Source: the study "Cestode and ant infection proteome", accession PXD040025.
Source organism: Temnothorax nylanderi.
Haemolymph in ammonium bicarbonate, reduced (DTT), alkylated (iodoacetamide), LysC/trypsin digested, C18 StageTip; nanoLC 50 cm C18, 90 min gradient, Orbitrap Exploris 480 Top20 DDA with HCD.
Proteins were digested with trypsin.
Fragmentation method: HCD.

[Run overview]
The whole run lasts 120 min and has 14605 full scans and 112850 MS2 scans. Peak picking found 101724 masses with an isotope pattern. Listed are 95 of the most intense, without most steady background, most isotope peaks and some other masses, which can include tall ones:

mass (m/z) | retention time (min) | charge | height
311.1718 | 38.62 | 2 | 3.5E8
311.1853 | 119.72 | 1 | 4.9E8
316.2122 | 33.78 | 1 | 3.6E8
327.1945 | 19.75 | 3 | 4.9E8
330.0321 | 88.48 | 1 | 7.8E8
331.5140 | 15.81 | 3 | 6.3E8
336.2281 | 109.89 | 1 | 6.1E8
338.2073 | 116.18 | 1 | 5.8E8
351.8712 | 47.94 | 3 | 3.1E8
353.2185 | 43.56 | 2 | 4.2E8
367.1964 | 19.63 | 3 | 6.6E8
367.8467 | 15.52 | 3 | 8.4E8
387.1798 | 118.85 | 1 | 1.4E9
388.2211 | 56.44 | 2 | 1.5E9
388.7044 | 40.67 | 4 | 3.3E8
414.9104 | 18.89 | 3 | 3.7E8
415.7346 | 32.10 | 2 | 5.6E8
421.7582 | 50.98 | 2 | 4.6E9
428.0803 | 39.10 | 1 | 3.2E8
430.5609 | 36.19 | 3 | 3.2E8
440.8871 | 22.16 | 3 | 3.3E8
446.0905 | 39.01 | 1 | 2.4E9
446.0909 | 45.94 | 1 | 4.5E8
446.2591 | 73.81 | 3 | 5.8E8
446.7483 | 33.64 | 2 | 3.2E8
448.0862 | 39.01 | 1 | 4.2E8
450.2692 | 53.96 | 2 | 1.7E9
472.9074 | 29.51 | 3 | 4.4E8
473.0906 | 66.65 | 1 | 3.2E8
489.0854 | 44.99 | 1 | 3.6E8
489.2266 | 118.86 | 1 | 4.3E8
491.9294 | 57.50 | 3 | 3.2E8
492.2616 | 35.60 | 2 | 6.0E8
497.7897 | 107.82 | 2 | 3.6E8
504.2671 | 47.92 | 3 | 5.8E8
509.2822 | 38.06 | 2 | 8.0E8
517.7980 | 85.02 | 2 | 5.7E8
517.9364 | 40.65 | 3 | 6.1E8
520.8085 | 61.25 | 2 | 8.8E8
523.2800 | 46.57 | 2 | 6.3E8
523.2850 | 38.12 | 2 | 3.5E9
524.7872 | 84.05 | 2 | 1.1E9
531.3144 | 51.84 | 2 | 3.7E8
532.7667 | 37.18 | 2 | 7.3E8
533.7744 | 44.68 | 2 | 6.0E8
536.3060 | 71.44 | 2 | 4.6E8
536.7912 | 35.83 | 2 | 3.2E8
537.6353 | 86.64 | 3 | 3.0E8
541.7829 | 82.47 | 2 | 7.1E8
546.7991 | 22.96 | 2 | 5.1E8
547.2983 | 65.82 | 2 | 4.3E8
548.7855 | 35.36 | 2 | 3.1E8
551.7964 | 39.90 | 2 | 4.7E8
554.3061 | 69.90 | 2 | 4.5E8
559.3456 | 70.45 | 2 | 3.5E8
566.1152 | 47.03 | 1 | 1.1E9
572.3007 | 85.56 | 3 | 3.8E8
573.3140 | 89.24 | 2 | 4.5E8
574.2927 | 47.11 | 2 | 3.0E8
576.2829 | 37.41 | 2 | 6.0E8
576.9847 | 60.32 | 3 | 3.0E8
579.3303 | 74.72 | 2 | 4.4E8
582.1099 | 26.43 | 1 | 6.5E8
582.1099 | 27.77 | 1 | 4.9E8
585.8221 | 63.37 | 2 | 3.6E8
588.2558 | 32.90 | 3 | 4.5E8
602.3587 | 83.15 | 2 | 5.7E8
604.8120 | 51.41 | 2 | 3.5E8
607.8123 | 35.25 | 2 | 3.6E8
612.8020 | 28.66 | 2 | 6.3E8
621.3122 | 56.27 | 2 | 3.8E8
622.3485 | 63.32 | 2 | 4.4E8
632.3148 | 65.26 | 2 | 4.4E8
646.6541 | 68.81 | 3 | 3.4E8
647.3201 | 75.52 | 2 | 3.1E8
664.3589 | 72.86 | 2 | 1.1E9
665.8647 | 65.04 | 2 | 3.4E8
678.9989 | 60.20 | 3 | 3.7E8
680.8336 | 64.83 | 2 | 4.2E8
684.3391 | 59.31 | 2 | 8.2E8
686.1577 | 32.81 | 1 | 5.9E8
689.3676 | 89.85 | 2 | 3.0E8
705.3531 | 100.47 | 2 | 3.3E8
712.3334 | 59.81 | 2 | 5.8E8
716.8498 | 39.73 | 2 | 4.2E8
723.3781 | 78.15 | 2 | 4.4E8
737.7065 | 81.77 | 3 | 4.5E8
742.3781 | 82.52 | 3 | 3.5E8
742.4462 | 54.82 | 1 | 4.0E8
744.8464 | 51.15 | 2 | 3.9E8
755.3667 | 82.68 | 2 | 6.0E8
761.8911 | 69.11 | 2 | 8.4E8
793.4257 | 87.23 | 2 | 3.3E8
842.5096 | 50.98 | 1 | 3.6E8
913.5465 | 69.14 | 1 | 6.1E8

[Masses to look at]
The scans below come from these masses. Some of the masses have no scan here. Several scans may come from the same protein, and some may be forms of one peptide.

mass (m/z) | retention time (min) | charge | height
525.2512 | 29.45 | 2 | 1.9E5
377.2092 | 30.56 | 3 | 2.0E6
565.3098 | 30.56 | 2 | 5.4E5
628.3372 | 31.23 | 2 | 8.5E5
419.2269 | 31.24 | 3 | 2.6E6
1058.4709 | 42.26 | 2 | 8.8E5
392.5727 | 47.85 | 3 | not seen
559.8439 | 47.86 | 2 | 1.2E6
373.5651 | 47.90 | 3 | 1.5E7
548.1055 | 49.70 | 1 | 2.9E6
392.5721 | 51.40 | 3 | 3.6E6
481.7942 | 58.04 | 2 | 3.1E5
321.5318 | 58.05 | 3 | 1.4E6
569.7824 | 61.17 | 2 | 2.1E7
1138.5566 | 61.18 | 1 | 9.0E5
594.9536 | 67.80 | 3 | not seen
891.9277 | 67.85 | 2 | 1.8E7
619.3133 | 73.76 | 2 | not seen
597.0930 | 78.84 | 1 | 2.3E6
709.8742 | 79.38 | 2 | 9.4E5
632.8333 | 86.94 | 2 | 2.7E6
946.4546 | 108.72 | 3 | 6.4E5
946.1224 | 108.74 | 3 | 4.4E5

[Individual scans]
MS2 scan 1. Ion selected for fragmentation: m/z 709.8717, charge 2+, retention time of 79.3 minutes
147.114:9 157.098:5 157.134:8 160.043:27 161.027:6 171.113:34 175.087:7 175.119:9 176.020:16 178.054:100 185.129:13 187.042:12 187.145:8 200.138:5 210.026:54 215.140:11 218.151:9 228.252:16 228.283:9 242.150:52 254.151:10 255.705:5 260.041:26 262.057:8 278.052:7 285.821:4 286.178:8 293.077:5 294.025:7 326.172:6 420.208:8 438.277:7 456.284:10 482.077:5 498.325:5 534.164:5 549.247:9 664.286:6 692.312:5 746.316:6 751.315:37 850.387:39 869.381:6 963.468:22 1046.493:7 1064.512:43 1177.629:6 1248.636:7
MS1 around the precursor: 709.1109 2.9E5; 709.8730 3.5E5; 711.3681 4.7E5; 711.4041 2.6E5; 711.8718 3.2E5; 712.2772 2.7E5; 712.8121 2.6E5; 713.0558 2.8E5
Peak annotations:
m/z 242.150: b(3)
m/z 1064.512: y(10)
m/z 850.387: y(8)
m/z 751.315: y(7)
m/z 171.113: b(2)
m/z 963.468: y(9)
m/z 185.129: internal LA
m/z 215.140: internal IT
m/z 456.284: b(5)
m/z 218.151: y(2)
m/z 549.247: y(5)
m/z 147.114: y(1)
m/z 286.178: internal AIT
m/z 157.134: internal LA-CO
m/z 187.145: internal IT-CO
m/z 420.208: y(4)
m/z 438.277: b(5)-H2O
m/z 1046.493: y(10)-H2O
m/z 1248.636: y(12)
m/z 664.286: y(6)
Shortlist:
* GLAITLVSDESDAK (near certain)

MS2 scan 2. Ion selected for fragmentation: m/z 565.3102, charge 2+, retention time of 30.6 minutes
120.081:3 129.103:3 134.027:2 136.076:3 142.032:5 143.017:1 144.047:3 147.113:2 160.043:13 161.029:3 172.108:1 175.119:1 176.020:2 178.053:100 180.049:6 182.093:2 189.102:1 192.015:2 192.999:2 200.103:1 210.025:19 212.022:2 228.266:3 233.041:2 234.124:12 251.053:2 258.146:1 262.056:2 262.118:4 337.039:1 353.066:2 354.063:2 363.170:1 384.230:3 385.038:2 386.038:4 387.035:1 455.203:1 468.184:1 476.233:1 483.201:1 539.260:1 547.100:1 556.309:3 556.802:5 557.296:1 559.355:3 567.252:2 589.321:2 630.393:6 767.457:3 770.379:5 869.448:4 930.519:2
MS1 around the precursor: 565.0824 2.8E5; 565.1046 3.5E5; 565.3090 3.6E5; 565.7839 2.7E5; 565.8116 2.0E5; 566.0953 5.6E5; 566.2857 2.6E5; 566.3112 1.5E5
Peak annotations:
m/z 630.393: y(6)
m/z 556.802: p-NH3 2+
m/z 384.230: y(7) 2+
m/z 767.457: y(7)
m/z 136.076: imm Y
m/z 556.309: p-H2O 2+
m/z 559.355: y(5)
m/z 930.519: y(8)
m/z 182.093: b(2)-H2O
m/z 483.201: b(4)-NH3
m/z 175.119: y(1)
m/z 363.170: b(3)
m/z 200.103: b(2)
m/z 172.108: a(2)
Shortlist:
* QAYHAATVIR (very likely)

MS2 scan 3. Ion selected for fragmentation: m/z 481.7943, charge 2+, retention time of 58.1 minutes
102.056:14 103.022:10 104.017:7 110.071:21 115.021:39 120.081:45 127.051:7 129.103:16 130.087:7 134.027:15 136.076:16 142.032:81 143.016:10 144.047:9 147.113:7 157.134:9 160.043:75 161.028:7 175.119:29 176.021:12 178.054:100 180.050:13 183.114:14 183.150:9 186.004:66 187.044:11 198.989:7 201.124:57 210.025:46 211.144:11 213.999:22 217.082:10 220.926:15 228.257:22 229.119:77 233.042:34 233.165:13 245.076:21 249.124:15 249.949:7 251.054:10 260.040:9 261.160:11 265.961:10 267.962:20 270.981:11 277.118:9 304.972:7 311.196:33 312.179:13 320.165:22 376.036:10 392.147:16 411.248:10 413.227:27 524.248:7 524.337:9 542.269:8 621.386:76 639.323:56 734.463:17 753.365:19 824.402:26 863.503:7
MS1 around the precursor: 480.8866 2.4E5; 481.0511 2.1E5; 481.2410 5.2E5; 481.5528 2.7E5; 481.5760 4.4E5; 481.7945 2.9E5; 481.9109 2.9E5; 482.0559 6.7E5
Peak annotations:
m/z 229.119: b(2)
m/z 621.386: y(5)
m/z 201.124: a(2)
m/z 311.196: y(5) 2+
m/z 175.119: y(1)
m/z 110.071: imm H
m/z 734.463: y(6)
m/z 102.056: imm E
m/z 312.179: y(2)
m/z 411.248: y(3)
m/z 524.337: y(4)
m/z 863.503: y(7)
Shortlist:
* VELPIVHR (near certain)
Further peaks fit a co-eluting peptide: LDEFLANPETHR/3 at m/z 481.24, with y(3) 413.227, y(4) 542.269, y(5) 639.323, y(6) 753.365, y(7) 824.402

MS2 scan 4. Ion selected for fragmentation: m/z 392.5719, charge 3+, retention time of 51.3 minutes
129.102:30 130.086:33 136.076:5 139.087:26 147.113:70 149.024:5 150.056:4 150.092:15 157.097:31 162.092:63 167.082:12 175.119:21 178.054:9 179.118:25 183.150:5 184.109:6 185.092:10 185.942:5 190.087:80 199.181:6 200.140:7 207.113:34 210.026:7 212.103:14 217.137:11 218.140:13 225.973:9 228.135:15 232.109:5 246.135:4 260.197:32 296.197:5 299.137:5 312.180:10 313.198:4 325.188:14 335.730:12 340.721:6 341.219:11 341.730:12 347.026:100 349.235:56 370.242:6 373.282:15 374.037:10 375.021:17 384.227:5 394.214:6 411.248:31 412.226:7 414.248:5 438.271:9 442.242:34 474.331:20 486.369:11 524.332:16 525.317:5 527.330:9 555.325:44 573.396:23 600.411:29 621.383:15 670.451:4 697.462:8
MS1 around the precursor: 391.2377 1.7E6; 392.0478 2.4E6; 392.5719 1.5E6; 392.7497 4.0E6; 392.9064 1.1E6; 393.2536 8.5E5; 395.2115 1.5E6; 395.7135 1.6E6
Peak annotations:
m/z 555.325: b(4)
m/z 442.242: b(3)
m/z 411.248: y(3)
m/z 175.119: y(1)
m/z 524.332: y(4)
m/z 621.383: y(5)
m/z 312.180: y(2)
m/z 527.330: a(4)
m/z 414.248: a(3)
m/z 313.198: b(2)
Shortlist:
* [Carbamidomethyl]-RVELPIVHR (toss-up)
* RVE[Carbamidomethyl]LPIVHR (long shot)
The doubt is over which residue is modified.

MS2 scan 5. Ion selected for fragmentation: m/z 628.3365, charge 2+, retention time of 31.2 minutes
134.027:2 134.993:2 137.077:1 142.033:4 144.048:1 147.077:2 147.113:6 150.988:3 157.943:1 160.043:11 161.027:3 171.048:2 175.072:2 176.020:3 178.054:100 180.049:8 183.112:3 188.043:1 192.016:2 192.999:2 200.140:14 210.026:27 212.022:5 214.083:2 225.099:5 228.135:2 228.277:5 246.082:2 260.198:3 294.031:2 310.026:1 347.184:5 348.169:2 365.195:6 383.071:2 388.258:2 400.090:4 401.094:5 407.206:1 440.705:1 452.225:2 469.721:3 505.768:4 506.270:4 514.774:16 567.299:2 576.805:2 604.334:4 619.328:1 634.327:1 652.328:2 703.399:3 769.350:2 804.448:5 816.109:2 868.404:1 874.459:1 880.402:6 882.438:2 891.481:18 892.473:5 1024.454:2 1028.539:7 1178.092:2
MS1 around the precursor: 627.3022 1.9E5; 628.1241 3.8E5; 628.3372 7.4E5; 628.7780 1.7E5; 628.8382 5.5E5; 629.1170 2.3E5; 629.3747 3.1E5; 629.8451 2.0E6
Peak annotations:
m/z 891.481: y(8)
m/z 514.774: y(9) 2+
m/z 200.140: a(2)
m/z 1028.539: y(9)
m/z 365.195: b(3)
m/z 147.113: y(1)
m/z 804.448: y(7)
m/z 347.184: b(3)-H2O
m/z 506.270: y(9)-H2O 2+ isotope
m/z 604.334: y(5)
m/z 505.768: y(9)-H2O 2+
m/z 703.399: y(6)
m/z 260.198: y(2)
m/z 388.258: y(3)
m/z 452.225: b(4)
m/z 348.169: b(3)-NH3
m/z 228.135: b(2)
m/z 619.328: p-H2O 2+
m/z 634.327: b(6)-H2O
m/z 874.459: y(8)-NH3
Shortlist:
* NIHSTVSEQLK (near certain)

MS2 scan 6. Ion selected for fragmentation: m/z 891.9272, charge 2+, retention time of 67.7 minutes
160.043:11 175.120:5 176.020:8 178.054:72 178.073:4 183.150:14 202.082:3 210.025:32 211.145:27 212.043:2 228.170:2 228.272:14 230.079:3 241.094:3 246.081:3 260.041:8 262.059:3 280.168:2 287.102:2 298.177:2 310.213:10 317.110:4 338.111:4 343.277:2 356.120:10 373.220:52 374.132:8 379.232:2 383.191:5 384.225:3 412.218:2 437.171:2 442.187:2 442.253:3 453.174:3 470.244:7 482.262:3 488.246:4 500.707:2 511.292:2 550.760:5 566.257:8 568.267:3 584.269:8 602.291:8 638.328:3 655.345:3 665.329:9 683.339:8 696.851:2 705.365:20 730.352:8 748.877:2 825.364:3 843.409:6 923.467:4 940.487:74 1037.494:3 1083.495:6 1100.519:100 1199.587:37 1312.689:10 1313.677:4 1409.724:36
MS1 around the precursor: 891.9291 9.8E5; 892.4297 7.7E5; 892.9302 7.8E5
Peak annotations:
m/z 1100.519: y(9)
m/z 940.487: y(8)
m/z 373.220: y(3)
m/z 1199.587: y(10)
m/z 1409.724: y(12)
m/z 211.145: internal PL
m/z 705.365: y(12) 2+
m/z 183.150: internal PL-CO
m/z 310.213: internal PLV
m/z 356.120: b(5)-H2O
m/z 665.329: b(8)-H2O
m/z 730.352: y(6)
m/z 602.291: y(5)
m/z 584.269: b(7)
m/z 566.257: b(7)-H2O
m/z 374.132: b(5)
m/z 683.339: b(8)
m/z 470.244: y(4)-H2O
m/z 1083.495: y(9)-NH3
m/z 175.120: y(1)
m/z 550.760: y(9) 2+
m/z 488.246: y(4)
m/z 923.467: y(8)-NH3
m/z 317.110: internal DGGS
m/z 825.364: b(9)-H2O
m/z 202.082: a(3)
m/z 453.174: b(6)-H2O
m/z 655.345: a(8)
m/z 230.079: b(3)
m/z 696.851: y(12)-NH3 2+
m/z 748.877: y(13) 2+
m/z 287.102: b(4)
m/z 298.177: internal SPL
m/z 280.168: internal SPL-H2O
Shortlist:
* GDGGSPLVC[Carbamidomethyl]PLQNDPTR (near certain)

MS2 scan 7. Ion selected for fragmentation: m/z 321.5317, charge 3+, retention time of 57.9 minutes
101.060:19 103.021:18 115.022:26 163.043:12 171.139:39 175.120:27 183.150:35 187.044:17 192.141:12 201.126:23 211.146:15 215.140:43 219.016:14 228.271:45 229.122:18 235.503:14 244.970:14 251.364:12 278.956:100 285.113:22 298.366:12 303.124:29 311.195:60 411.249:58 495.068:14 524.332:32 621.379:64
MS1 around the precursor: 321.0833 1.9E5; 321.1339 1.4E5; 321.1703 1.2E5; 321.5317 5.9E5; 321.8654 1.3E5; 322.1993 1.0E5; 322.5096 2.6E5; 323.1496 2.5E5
Same neutral mass as scan 3, at another charge and at about the same time. Recurring here: that scan's b(2), y(1), y(3), y(4), y(5) and y(5) 2+.
Peak annotations:
m/z 621.379: y(5)
m/z 311.195: y(5) 2+
m/z 411.249: y(3)
m/z 524.332: y(4)
m/z 175.120: y(1)
m/z 201.126: a(2)
m/z 229.122: b(2)
Shortlist:
* VELPIVHR (near certain)

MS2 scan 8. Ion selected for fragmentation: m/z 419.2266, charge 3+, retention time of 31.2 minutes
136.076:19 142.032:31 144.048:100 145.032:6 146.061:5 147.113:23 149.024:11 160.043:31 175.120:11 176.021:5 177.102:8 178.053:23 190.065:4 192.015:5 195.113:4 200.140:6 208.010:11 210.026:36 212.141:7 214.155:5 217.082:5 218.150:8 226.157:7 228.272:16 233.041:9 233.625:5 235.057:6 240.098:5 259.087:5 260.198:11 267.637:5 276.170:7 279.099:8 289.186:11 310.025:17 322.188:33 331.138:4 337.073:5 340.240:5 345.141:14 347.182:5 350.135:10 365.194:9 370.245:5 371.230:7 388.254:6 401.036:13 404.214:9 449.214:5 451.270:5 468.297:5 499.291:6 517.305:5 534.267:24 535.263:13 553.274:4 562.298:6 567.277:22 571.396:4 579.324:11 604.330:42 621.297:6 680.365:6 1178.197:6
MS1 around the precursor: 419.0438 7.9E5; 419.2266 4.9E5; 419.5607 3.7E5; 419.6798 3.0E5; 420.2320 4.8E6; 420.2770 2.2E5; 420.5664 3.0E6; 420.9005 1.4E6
The same neutral mass as scan 5, in a different charge state and at about the same time. Shared peaks include that scan's b(3), y(1), y(2), y(3) and y(5).
Peak annotations:
m/z 604.330: y(5)
m/z 147.113: y(1)
m/z 535.263: b(5)-H2O
m/z 260.198: y(2)
m/z 365.194: b(3)
m/z 371.230: y(3)-NH3
m/z 388.254: y(3)
m/z 200.140: a(2)
m/z 499.291: y(4)-H2O
m/z 517.305: y(4)
m/z 370.245: y(3)-H2O
m/z 347.182: b(3)-H2O
m/z 553.274: b(5)
Shortlist:
* NIHSTVSEQLK (near certain)

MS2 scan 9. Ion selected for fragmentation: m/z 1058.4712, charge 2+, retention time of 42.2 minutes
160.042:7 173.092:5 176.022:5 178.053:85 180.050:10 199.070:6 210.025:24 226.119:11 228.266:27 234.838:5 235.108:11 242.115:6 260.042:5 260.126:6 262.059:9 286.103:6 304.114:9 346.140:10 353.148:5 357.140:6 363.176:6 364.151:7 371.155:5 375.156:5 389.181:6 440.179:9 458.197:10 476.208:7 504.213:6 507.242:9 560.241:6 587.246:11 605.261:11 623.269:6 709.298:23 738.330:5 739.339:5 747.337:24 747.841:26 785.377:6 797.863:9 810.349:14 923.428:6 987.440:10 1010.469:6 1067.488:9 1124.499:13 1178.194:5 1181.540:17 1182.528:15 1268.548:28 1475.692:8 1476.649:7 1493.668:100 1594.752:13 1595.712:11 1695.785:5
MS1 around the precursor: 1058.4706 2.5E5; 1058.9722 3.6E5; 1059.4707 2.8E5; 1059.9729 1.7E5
Peak annotations:
m/z 1493.668: y(16)
m/z 1268.548: y(14)
m/z 747.841: y(16) 2+ isotope
m/z 747.337: y(16) 2+
m/z 709.298: y(7)
m/z 1181.540: y(13)
m/z 810.349: y(8)
m/z 1124.499: y(12)
m/z 235.108: b(2)
m/z 605.261: b(6)-H2O
m/z 226.119: internal PQ
m/z 346.140: b(3)-H2O
m/z 304.114: internal SES
m/z 507.242: y(5)
m/z 797.863: y(17) 2+
m/z 1067.488: y(11)
m/z 1476.649: b(16)-H2O
m/z 364.151: b(3)
m/z 504.213: b(5)-H2O
m/z 1010.469: y(10)
m/z 286.103: internal SES-H2O
m/z 623.269: b(6)
m/z 260.126: internal SAT
m/z 923.428: y(9)
m/z 242.115: internal SAT-H2O
m/z 173.092: internal AT
m/z 738.330: y(16)-H2O 2+
Shortlist:
* FSESATPQSGGGSLTSDSSGEK (near certain)

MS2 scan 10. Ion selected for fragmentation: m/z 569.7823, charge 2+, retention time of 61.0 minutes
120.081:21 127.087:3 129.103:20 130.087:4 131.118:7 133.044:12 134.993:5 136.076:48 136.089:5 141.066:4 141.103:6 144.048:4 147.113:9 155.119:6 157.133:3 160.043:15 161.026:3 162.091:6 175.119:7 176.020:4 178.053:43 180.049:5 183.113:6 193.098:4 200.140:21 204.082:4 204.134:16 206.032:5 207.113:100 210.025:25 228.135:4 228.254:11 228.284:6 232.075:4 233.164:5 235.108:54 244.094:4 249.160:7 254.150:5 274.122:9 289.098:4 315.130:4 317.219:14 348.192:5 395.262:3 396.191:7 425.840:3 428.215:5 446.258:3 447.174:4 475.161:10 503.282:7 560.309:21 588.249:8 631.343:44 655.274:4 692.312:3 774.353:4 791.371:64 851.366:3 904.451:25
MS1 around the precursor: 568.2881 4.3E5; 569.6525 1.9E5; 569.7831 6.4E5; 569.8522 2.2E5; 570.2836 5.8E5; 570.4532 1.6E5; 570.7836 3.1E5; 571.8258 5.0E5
Peak annotations:
m/z 207.113: a(2)
m/z 791.371: y(8)
m/z 235.108: b(2)
m/z 631.343: y(7)
m/z 904.451: y(9)
m/z 120.081: imm F
m/z 560.309: y(6)
m/z 129.103: y(1)-H2O
m/z 204.134: y(2)
m/z 317.219: y(3)
m/z 133.044: imm C(cam)
m/z 147.113: y(1)
m/z 274.122: internal IC[Carbamidomethyl]
m/z 396.191: y(8) 2+
m/z 503.282: y(5)
m/z 348.192: b(3)
m/z 315.130: internal AGGE
m/z 774.353: y(8)-NH3
m/z 130.087: y(1)-NH3
m/z 232.075: internal C[Carbamidomethyl]A
m/z 244.094: internal GGE
m/z 289.098: internal C[Carbamidomethyl]AG
m/z 204.082: internal C[Carbamidomethyl]A-CO
m/z 446.258: y(4)
Shortlist:
* SFIC[Carbamidomethyl]AGGELGK (near certain)

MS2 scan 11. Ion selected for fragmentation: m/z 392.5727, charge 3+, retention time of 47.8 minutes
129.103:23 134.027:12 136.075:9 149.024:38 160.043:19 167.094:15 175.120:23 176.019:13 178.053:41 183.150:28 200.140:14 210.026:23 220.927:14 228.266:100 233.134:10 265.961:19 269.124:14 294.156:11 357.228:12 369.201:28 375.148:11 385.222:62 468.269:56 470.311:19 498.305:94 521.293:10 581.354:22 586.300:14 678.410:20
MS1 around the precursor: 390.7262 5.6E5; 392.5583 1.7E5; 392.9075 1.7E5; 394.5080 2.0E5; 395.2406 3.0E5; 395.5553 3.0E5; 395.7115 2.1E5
Peak annotations:
m/z 498.305: b(4)
m/z 385.222: b(3)
m/z 468.269: y(3)
m/z 369.201: y(2)
m/z 175.120: y(1)
m/z 581.354: y(4)
m/z 678.410: y(5)
m/z 470.311: a(4)
m/z 357.228: a(3)
m/z 294.156: internal VH[Carbamidomethyl]
Shortlist:
* RVELPIVH[Carbamidomethyl]R (very likely)

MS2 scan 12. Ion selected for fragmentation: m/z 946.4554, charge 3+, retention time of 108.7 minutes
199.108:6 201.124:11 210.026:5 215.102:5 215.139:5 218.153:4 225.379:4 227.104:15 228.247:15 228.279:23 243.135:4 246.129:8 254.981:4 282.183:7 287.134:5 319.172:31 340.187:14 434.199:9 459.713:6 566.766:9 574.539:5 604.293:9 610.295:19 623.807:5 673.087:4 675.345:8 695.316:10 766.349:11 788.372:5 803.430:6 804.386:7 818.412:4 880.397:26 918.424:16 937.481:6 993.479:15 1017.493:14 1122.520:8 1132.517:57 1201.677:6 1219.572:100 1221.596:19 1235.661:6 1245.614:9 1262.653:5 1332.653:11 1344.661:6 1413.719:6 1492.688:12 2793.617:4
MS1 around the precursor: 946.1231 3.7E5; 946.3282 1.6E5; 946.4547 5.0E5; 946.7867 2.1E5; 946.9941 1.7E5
Peak annotations:
m/z 1219.572: y(11)
m/z 1132.517: b(10)
m/z 319.172: y(3)
m/z 880.397: y(8)
m/z 610.295: y(11) 2+
m/z 918.424: b(8)
m/z 993.479: y(9)
m/z 227.104: internal PE
m/z 1017.493: b(9)
m/z 340.187: internal PIE
m/z 1492.688: y(13)
m/z 766.349: y(7)
m/z 1332.653: y(12)
m/z 695.316: y(6)
m/z 434.199: y(4)
m/z 604.293: b(5)
m/z 1245.614: b(11)
m/z 675.345: b(6)
m/z 1122.520: y(10)
m/z 804.386: b(7)
m/z 1344.661: b(12)
m/z 199.108: b(2)
m/z 215.139: internal IE-CO
m/z 215.102: internal VD
m/z 243.135: internal IE
Shortlist:
* TPIEYAENVDIVC[Carbamidomethyl]LPEINANFDGSR at M+1 (near certain)

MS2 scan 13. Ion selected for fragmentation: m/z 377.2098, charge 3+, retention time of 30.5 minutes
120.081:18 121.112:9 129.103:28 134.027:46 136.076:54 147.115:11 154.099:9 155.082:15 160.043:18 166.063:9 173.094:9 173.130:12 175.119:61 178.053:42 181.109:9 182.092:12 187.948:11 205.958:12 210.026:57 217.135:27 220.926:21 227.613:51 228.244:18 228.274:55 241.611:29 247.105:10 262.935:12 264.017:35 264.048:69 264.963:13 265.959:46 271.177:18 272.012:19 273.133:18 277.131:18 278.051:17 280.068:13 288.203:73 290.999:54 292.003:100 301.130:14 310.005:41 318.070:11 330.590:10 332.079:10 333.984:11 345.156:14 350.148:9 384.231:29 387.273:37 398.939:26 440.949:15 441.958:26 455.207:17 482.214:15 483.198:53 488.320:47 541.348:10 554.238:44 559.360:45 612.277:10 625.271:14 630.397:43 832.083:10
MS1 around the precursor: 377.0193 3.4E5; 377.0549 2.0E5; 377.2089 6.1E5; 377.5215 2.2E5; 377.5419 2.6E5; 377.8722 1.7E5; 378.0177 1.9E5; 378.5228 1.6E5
The same neutral mass as scan 2, at another charge and at about the same time. The peaks in common include that scan's y(1), y(5), y(6) and y(7) 2+.
Peak annotations:
m/z 288.203: y(2)
m/z 175.119: y(1)
m/z 136.076: imm Y
m/z 483.198: b(4)-NH3
m/z 488.320: y(4)
m/z 559.360: y(5)
m/z 554.238: b(5)-NH3
m/z 630.397: y(6)
m/z 387.273: y(3)
m/z 241.611: b(4)-H2O 2+
m/z 384.231: y(7) 2+
m/z 277.131: b(5)-H2O 2+
m/z 271.177: y(2)-NH3
m/z 482.214: b(4)-H2O
m/z 625.271: b(6)-NH3
m/z 345.156: b(3)-H2O
m/z 182.092: b(2)-H2O
m/z 541.348: y(5)-H2O
Shortlist:
* QAYHAATVIR (near certain)

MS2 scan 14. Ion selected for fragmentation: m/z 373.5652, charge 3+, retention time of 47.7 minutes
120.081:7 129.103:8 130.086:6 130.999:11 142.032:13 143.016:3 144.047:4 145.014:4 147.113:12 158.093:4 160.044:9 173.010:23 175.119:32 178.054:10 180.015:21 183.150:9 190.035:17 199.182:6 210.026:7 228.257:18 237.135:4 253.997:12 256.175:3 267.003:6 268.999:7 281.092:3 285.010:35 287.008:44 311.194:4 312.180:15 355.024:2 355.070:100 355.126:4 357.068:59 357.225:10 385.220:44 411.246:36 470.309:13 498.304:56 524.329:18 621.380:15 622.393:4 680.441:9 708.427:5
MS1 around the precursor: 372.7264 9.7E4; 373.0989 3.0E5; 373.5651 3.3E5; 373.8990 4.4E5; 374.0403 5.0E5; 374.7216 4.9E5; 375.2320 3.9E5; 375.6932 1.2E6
Compared with scan 11, this peptide measures about 57.02 Da lighter. Shared peaks include that scan's b(3), b(4) and y(1). Moved by the same mass: that scan's y(2) to 312.180, y(3) to 411.246, y(4) to 524.329, y(5) to 621.380.
Peak annotations:
m/z 498.304: b(4)
m/z 385.220: b(3)
m/z 411.246: y(3)
m/z 175.119: y(1)
m/z 524.329: y(4)
m/z 621.380: y(5)
m/z 312.180: y(2)
m/z 470.309: a(4)
m/z 357.225: a(3)
m/z 680.441: a(6)
m/z 120.081: b(2)-NH3 2+
m/z 708.427: b(6)
m/z 311.194: y(5) 2+
m/z 158.093: y(1)-NH3
m/z 256.175: b(2)
Shortlist:
* RVELPIVHR (near certain)

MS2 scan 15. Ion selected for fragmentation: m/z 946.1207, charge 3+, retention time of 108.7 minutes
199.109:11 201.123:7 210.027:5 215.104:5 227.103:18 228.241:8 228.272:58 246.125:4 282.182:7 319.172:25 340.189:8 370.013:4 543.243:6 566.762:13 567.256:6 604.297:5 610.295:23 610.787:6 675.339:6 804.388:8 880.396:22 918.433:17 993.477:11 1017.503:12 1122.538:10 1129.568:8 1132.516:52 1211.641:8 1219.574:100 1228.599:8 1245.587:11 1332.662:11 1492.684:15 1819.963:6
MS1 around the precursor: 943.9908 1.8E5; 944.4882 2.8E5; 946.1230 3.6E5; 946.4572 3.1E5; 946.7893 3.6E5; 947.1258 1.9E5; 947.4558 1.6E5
Peak annotations:
m/z 1219.574: y(11)
m/z 1132.516: b(10)
m/z 319.172: y(3)
m/z 610.295: y(11) 2+
m/z 880.396: y(8)
m/z 227.103: internal PE
m/z 918.433: b(8)
m/z 1492.684: y(13)
m/z 1017.503: b(9)
m/z 199.109: b(2)
m/z 1245.587: b(11)
m/z 993.477: y(9)
m/z 1332.662: y(12)
m/z 1122.538: y(10)
m/z 1228.599: b(11)-NH3
m/z 340.189: internal PIE
m/z 804.388: b(7)
m/z 675.339: b(6)
m/z 215.104: internal VD
m/z 604.297: b(5)
Shortlist:
* TPIEYAENVDIVC[Carbamidomethyl]LPEINANFDGSR (near certain)

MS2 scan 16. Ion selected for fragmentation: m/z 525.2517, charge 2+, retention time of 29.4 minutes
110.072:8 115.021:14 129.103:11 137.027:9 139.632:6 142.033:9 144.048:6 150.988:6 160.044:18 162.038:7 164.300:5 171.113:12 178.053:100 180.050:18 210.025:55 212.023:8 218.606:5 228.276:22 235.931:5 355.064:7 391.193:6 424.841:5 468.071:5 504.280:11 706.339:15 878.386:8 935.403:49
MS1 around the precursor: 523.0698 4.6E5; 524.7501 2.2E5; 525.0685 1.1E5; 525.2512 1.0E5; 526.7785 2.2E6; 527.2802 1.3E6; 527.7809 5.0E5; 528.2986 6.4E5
Peak annotations:
m/z 935.403: y(9)
m/z 706.339: y(6)
m/z 171.113: b(2)
m/z 504.280: y(4)
m/z 878.386: y(8)
m/z 391.193: y(3)
Shortlist:
* IGGDSDLSER at M+1 (near certain)

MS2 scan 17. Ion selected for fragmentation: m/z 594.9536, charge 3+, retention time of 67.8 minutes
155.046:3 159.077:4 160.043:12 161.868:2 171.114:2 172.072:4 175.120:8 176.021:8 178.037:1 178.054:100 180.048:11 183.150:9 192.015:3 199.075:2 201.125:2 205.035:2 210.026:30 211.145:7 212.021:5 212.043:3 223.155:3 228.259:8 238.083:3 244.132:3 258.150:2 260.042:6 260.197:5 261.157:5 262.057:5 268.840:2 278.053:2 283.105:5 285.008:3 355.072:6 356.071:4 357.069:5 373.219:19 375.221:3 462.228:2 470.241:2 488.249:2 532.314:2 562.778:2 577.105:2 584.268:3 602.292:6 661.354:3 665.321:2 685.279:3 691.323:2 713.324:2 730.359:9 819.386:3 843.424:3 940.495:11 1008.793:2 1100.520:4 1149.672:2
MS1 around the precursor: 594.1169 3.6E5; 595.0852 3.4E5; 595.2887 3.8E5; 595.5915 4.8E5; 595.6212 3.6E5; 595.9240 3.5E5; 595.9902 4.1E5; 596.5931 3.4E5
Same neutral mass as scan 6, in a different charge state and at about the same time. The peaks in common include that scan's b(7), y(1), y(3), y(4), y(5), y(6), y(8) and y(9).
Peak annotations:
m/z 373.219: y(3)
m/z 940.495: y(8)
m/z 730.359: y(6)
m/z 175.120: y(1)
m/z 602.292: y(5)
m/z 1100.520: y(9)
m/z 155.046: b(2)-H2O
m/z 584.268: b(7)
m/z 843.424: y(7)
m/z 470.241: y(4)-H2O
m/z 462.228: y(8)-NH3 2+
m/z 488.249: y(4)
m/z 665.321: b(8)-H2O
m/z 713.324: y(6)-NH3
Shortlist:
* GDGGSPLVC[Carbamidomethyl]PLQNDPTR (near certain)

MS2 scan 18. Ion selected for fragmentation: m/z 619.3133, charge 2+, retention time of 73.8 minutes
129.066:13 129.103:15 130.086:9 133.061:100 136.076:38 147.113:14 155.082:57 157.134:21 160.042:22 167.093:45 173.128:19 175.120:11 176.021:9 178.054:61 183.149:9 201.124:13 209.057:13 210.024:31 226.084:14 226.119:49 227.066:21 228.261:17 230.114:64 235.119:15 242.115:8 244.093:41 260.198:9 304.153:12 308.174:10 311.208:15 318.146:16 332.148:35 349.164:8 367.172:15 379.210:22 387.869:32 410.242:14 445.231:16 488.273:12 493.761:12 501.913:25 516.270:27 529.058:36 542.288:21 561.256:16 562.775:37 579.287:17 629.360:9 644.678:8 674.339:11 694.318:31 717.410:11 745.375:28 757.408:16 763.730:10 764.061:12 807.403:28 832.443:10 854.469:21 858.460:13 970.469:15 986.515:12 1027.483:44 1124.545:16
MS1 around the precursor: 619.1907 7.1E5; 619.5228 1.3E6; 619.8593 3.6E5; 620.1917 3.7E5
Peak annotations:
m/z 1027.483: y(8)
m/z 136.076: imm Y
m/z 562.775: y(9) 2+
m/z 694.318: y(5)
m/z 807.403: y(6)
m/z 579.287: y(4)
m/z 1124.545: y(9)
m/z 970.469: y(7)
m/z 175.120: y(1)
m/z 183.149: a(2)
Shortlist:
* IPGYLDEQFR (near certain)

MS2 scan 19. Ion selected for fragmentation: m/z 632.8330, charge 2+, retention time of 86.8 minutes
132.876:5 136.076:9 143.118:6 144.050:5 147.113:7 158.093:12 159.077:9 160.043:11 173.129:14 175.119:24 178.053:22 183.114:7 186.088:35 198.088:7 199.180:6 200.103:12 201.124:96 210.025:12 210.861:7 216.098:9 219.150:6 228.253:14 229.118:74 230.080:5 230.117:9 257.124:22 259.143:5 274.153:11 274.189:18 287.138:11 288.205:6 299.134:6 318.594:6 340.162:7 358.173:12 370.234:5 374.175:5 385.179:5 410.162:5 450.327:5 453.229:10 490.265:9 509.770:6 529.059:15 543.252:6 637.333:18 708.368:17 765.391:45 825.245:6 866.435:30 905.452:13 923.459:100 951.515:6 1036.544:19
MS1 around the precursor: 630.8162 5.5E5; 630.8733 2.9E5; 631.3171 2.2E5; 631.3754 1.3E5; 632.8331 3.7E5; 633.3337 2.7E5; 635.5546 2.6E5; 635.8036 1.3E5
Peak annotations:
m/z 923.459: y(9)
m/z 201.124: a(2)
m/z 229.118: b(2)
m/z 765.391: y(7)
m/z 866.435: y(8)
m/z 175.119: y(1)
m/z 1036.544: y(10)
m/z 274.189: y(2)
m/z 637.333: y(5)
m/z 708.368: y(6)
m/z 905.452: y(9)-H2O
m/z 158.093: y(1)-NH3
m/z 287.138: internal GTGA
m/z 453.229: y(9)-H2O 2+
m/z 490.265: y(4)
m/z 216.098: internal GTG
m/z 159.077: internal GT
m/z 198.088: internal GTG-H2O
m/z 509.770: y(10)-H2O 2+
Shortlist:
* DLLGTGAFSEVR (near certain)

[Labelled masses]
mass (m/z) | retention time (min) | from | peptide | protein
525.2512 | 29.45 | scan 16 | IGGDSDLSER at M+1 | 6-phosphofructo-2-kinase/fructose-2, 6-bisphosphatase 1-like isoform X1 (A0A6J1QXK3)
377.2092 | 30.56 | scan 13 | QAYHAATVIR | Calcium/calmodulin-dependent protein kinase type 1 isoform X1 (A0A6J1QC32)
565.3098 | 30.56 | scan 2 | QAYHAATVIR | Calcium/calmodulin-dependent protein kinase type 1 isoform X1 (A0A6J1QC32)
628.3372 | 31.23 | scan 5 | NIHSTVSEQLK | Calcium/calmodulin-dependent protein kinase type 1 isoform X1 (A0A6J1QC32)
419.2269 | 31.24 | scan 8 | NIHSTVSEQLK | Calcium/calmodulin-dependent protein kinase type 1 isoform X1 (A0A6J1QC32)
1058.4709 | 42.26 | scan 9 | FSESATPQSGGGSLTSDSSGEK | Calcium/calmodulin-dependent protein kinase type 1 isoform X1 (A0A6J1QC32)
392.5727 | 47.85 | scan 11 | RVELPIVH[Carbamidomethyl]R | Phenoloxidase-activating factor 2 (A0A6J1R940)
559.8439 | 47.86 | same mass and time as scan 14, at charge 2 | RVELPIVHR | Phenoloxidase-activating factor 2 (A0A6J1R940)
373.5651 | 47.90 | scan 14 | RVELPIVHR | Phenoloxidase-activating factor 2 (A0A6J1R940)
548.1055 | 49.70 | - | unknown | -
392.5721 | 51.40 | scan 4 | [Carbamidomethyl]-RVELPIVHR (only a guess) | Phenoloxidase-activating factor 2 (A0A6J1R940), if the peptide is right
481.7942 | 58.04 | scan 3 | VELPIVHR | Phenoloxidase-activating factor 2 (A0A6J1R940)
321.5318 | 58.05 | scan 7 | VELPIVHR | Phenoloxidase-activating factor 2 (A0A6J1R940)
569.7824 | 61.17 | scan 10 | SFIC[Carbamidomethyl]AGGELGK | Phenoloxidase-activating factor 2 (A0A6J1R940)
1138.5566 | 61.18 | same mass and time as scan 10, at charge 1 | SFIC[Carbamidomethyl]AGGELGK | Phenoloxidase-activating factor 2 (A0A6J1R940)
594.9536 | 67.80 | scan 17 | GDGGSPLVC[Carbamidomethyl]PLQNDPTR | Phenoloxidase-activating factor 2 (A0A6J1R940)
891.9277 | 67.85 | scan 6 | GDGGSPLVC[Carbamidomethyl]PLQNDPTR | Phenoloxidase-activating factor 2 (A0A6J1R940)
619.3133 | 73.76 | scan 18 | IPGYLDEQFR | 6-phosphofructo-2-kinase/fructose-2, 6-bisphosphatase 1-like isoform X1 (A0A6J1QXK3)
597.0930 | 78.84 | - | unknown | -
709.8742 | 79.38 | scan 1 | GLAITLVSDESDAK | RNA helicase (A0A6J1QEZ8)
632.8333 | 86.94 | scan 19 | DLLGTGAFSEVR | Calcium/calmodulin-dependent protein kinase type 1 isoform X1 (A0A6J1QC32)
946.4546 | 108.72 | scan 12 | TPIEYAENVDIVC[Carbamidomethyl]LPEINANFDGSR at M+1 | Phenoloxidase-activating factor 2 (A0A6J1R940)
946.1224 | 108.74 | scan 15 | TPIEYAENVDIVC[Carbamidomethyl]LPEINANFDGSR | Phenoloxidase-activating factor 2 (A0A6J1R940)

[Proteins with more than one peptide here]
- Scans 2, 5, 8, 9, 13 and 19: 4 peptides of Calcium/calmodulin-dependent protein kinase type 1 isoform X1 (LOC112459798, A0A6J1QC32, Temnothorax curvispinosus). These scans cover residues 62-73, 112-133, 347-357 and 367-376 of its 434 residues.
- Scans 3, 6, 7, 10, 11, 12, 14, 15 and 17: 5 peptides of Phenoloxidase-activating factor 2 (LOC112467240, A0A6J1R940, Temnothorax curvispinosus). These scans cover residues 324-348, 371-379, 400-410 and 415-431 of its 481 residues. Scan 4 may belong here too.
- Scans 16 and 18: 2 peptides of 6-phosphofructo-2-kinase/fructose-2, 6-bisphosphatase 1-like isoform X1 (LOC112464584, A0A6J1QXK3, Temnothorax curvispinosus). These scans cover residues 298-307 and 488-497 of its 505 residues.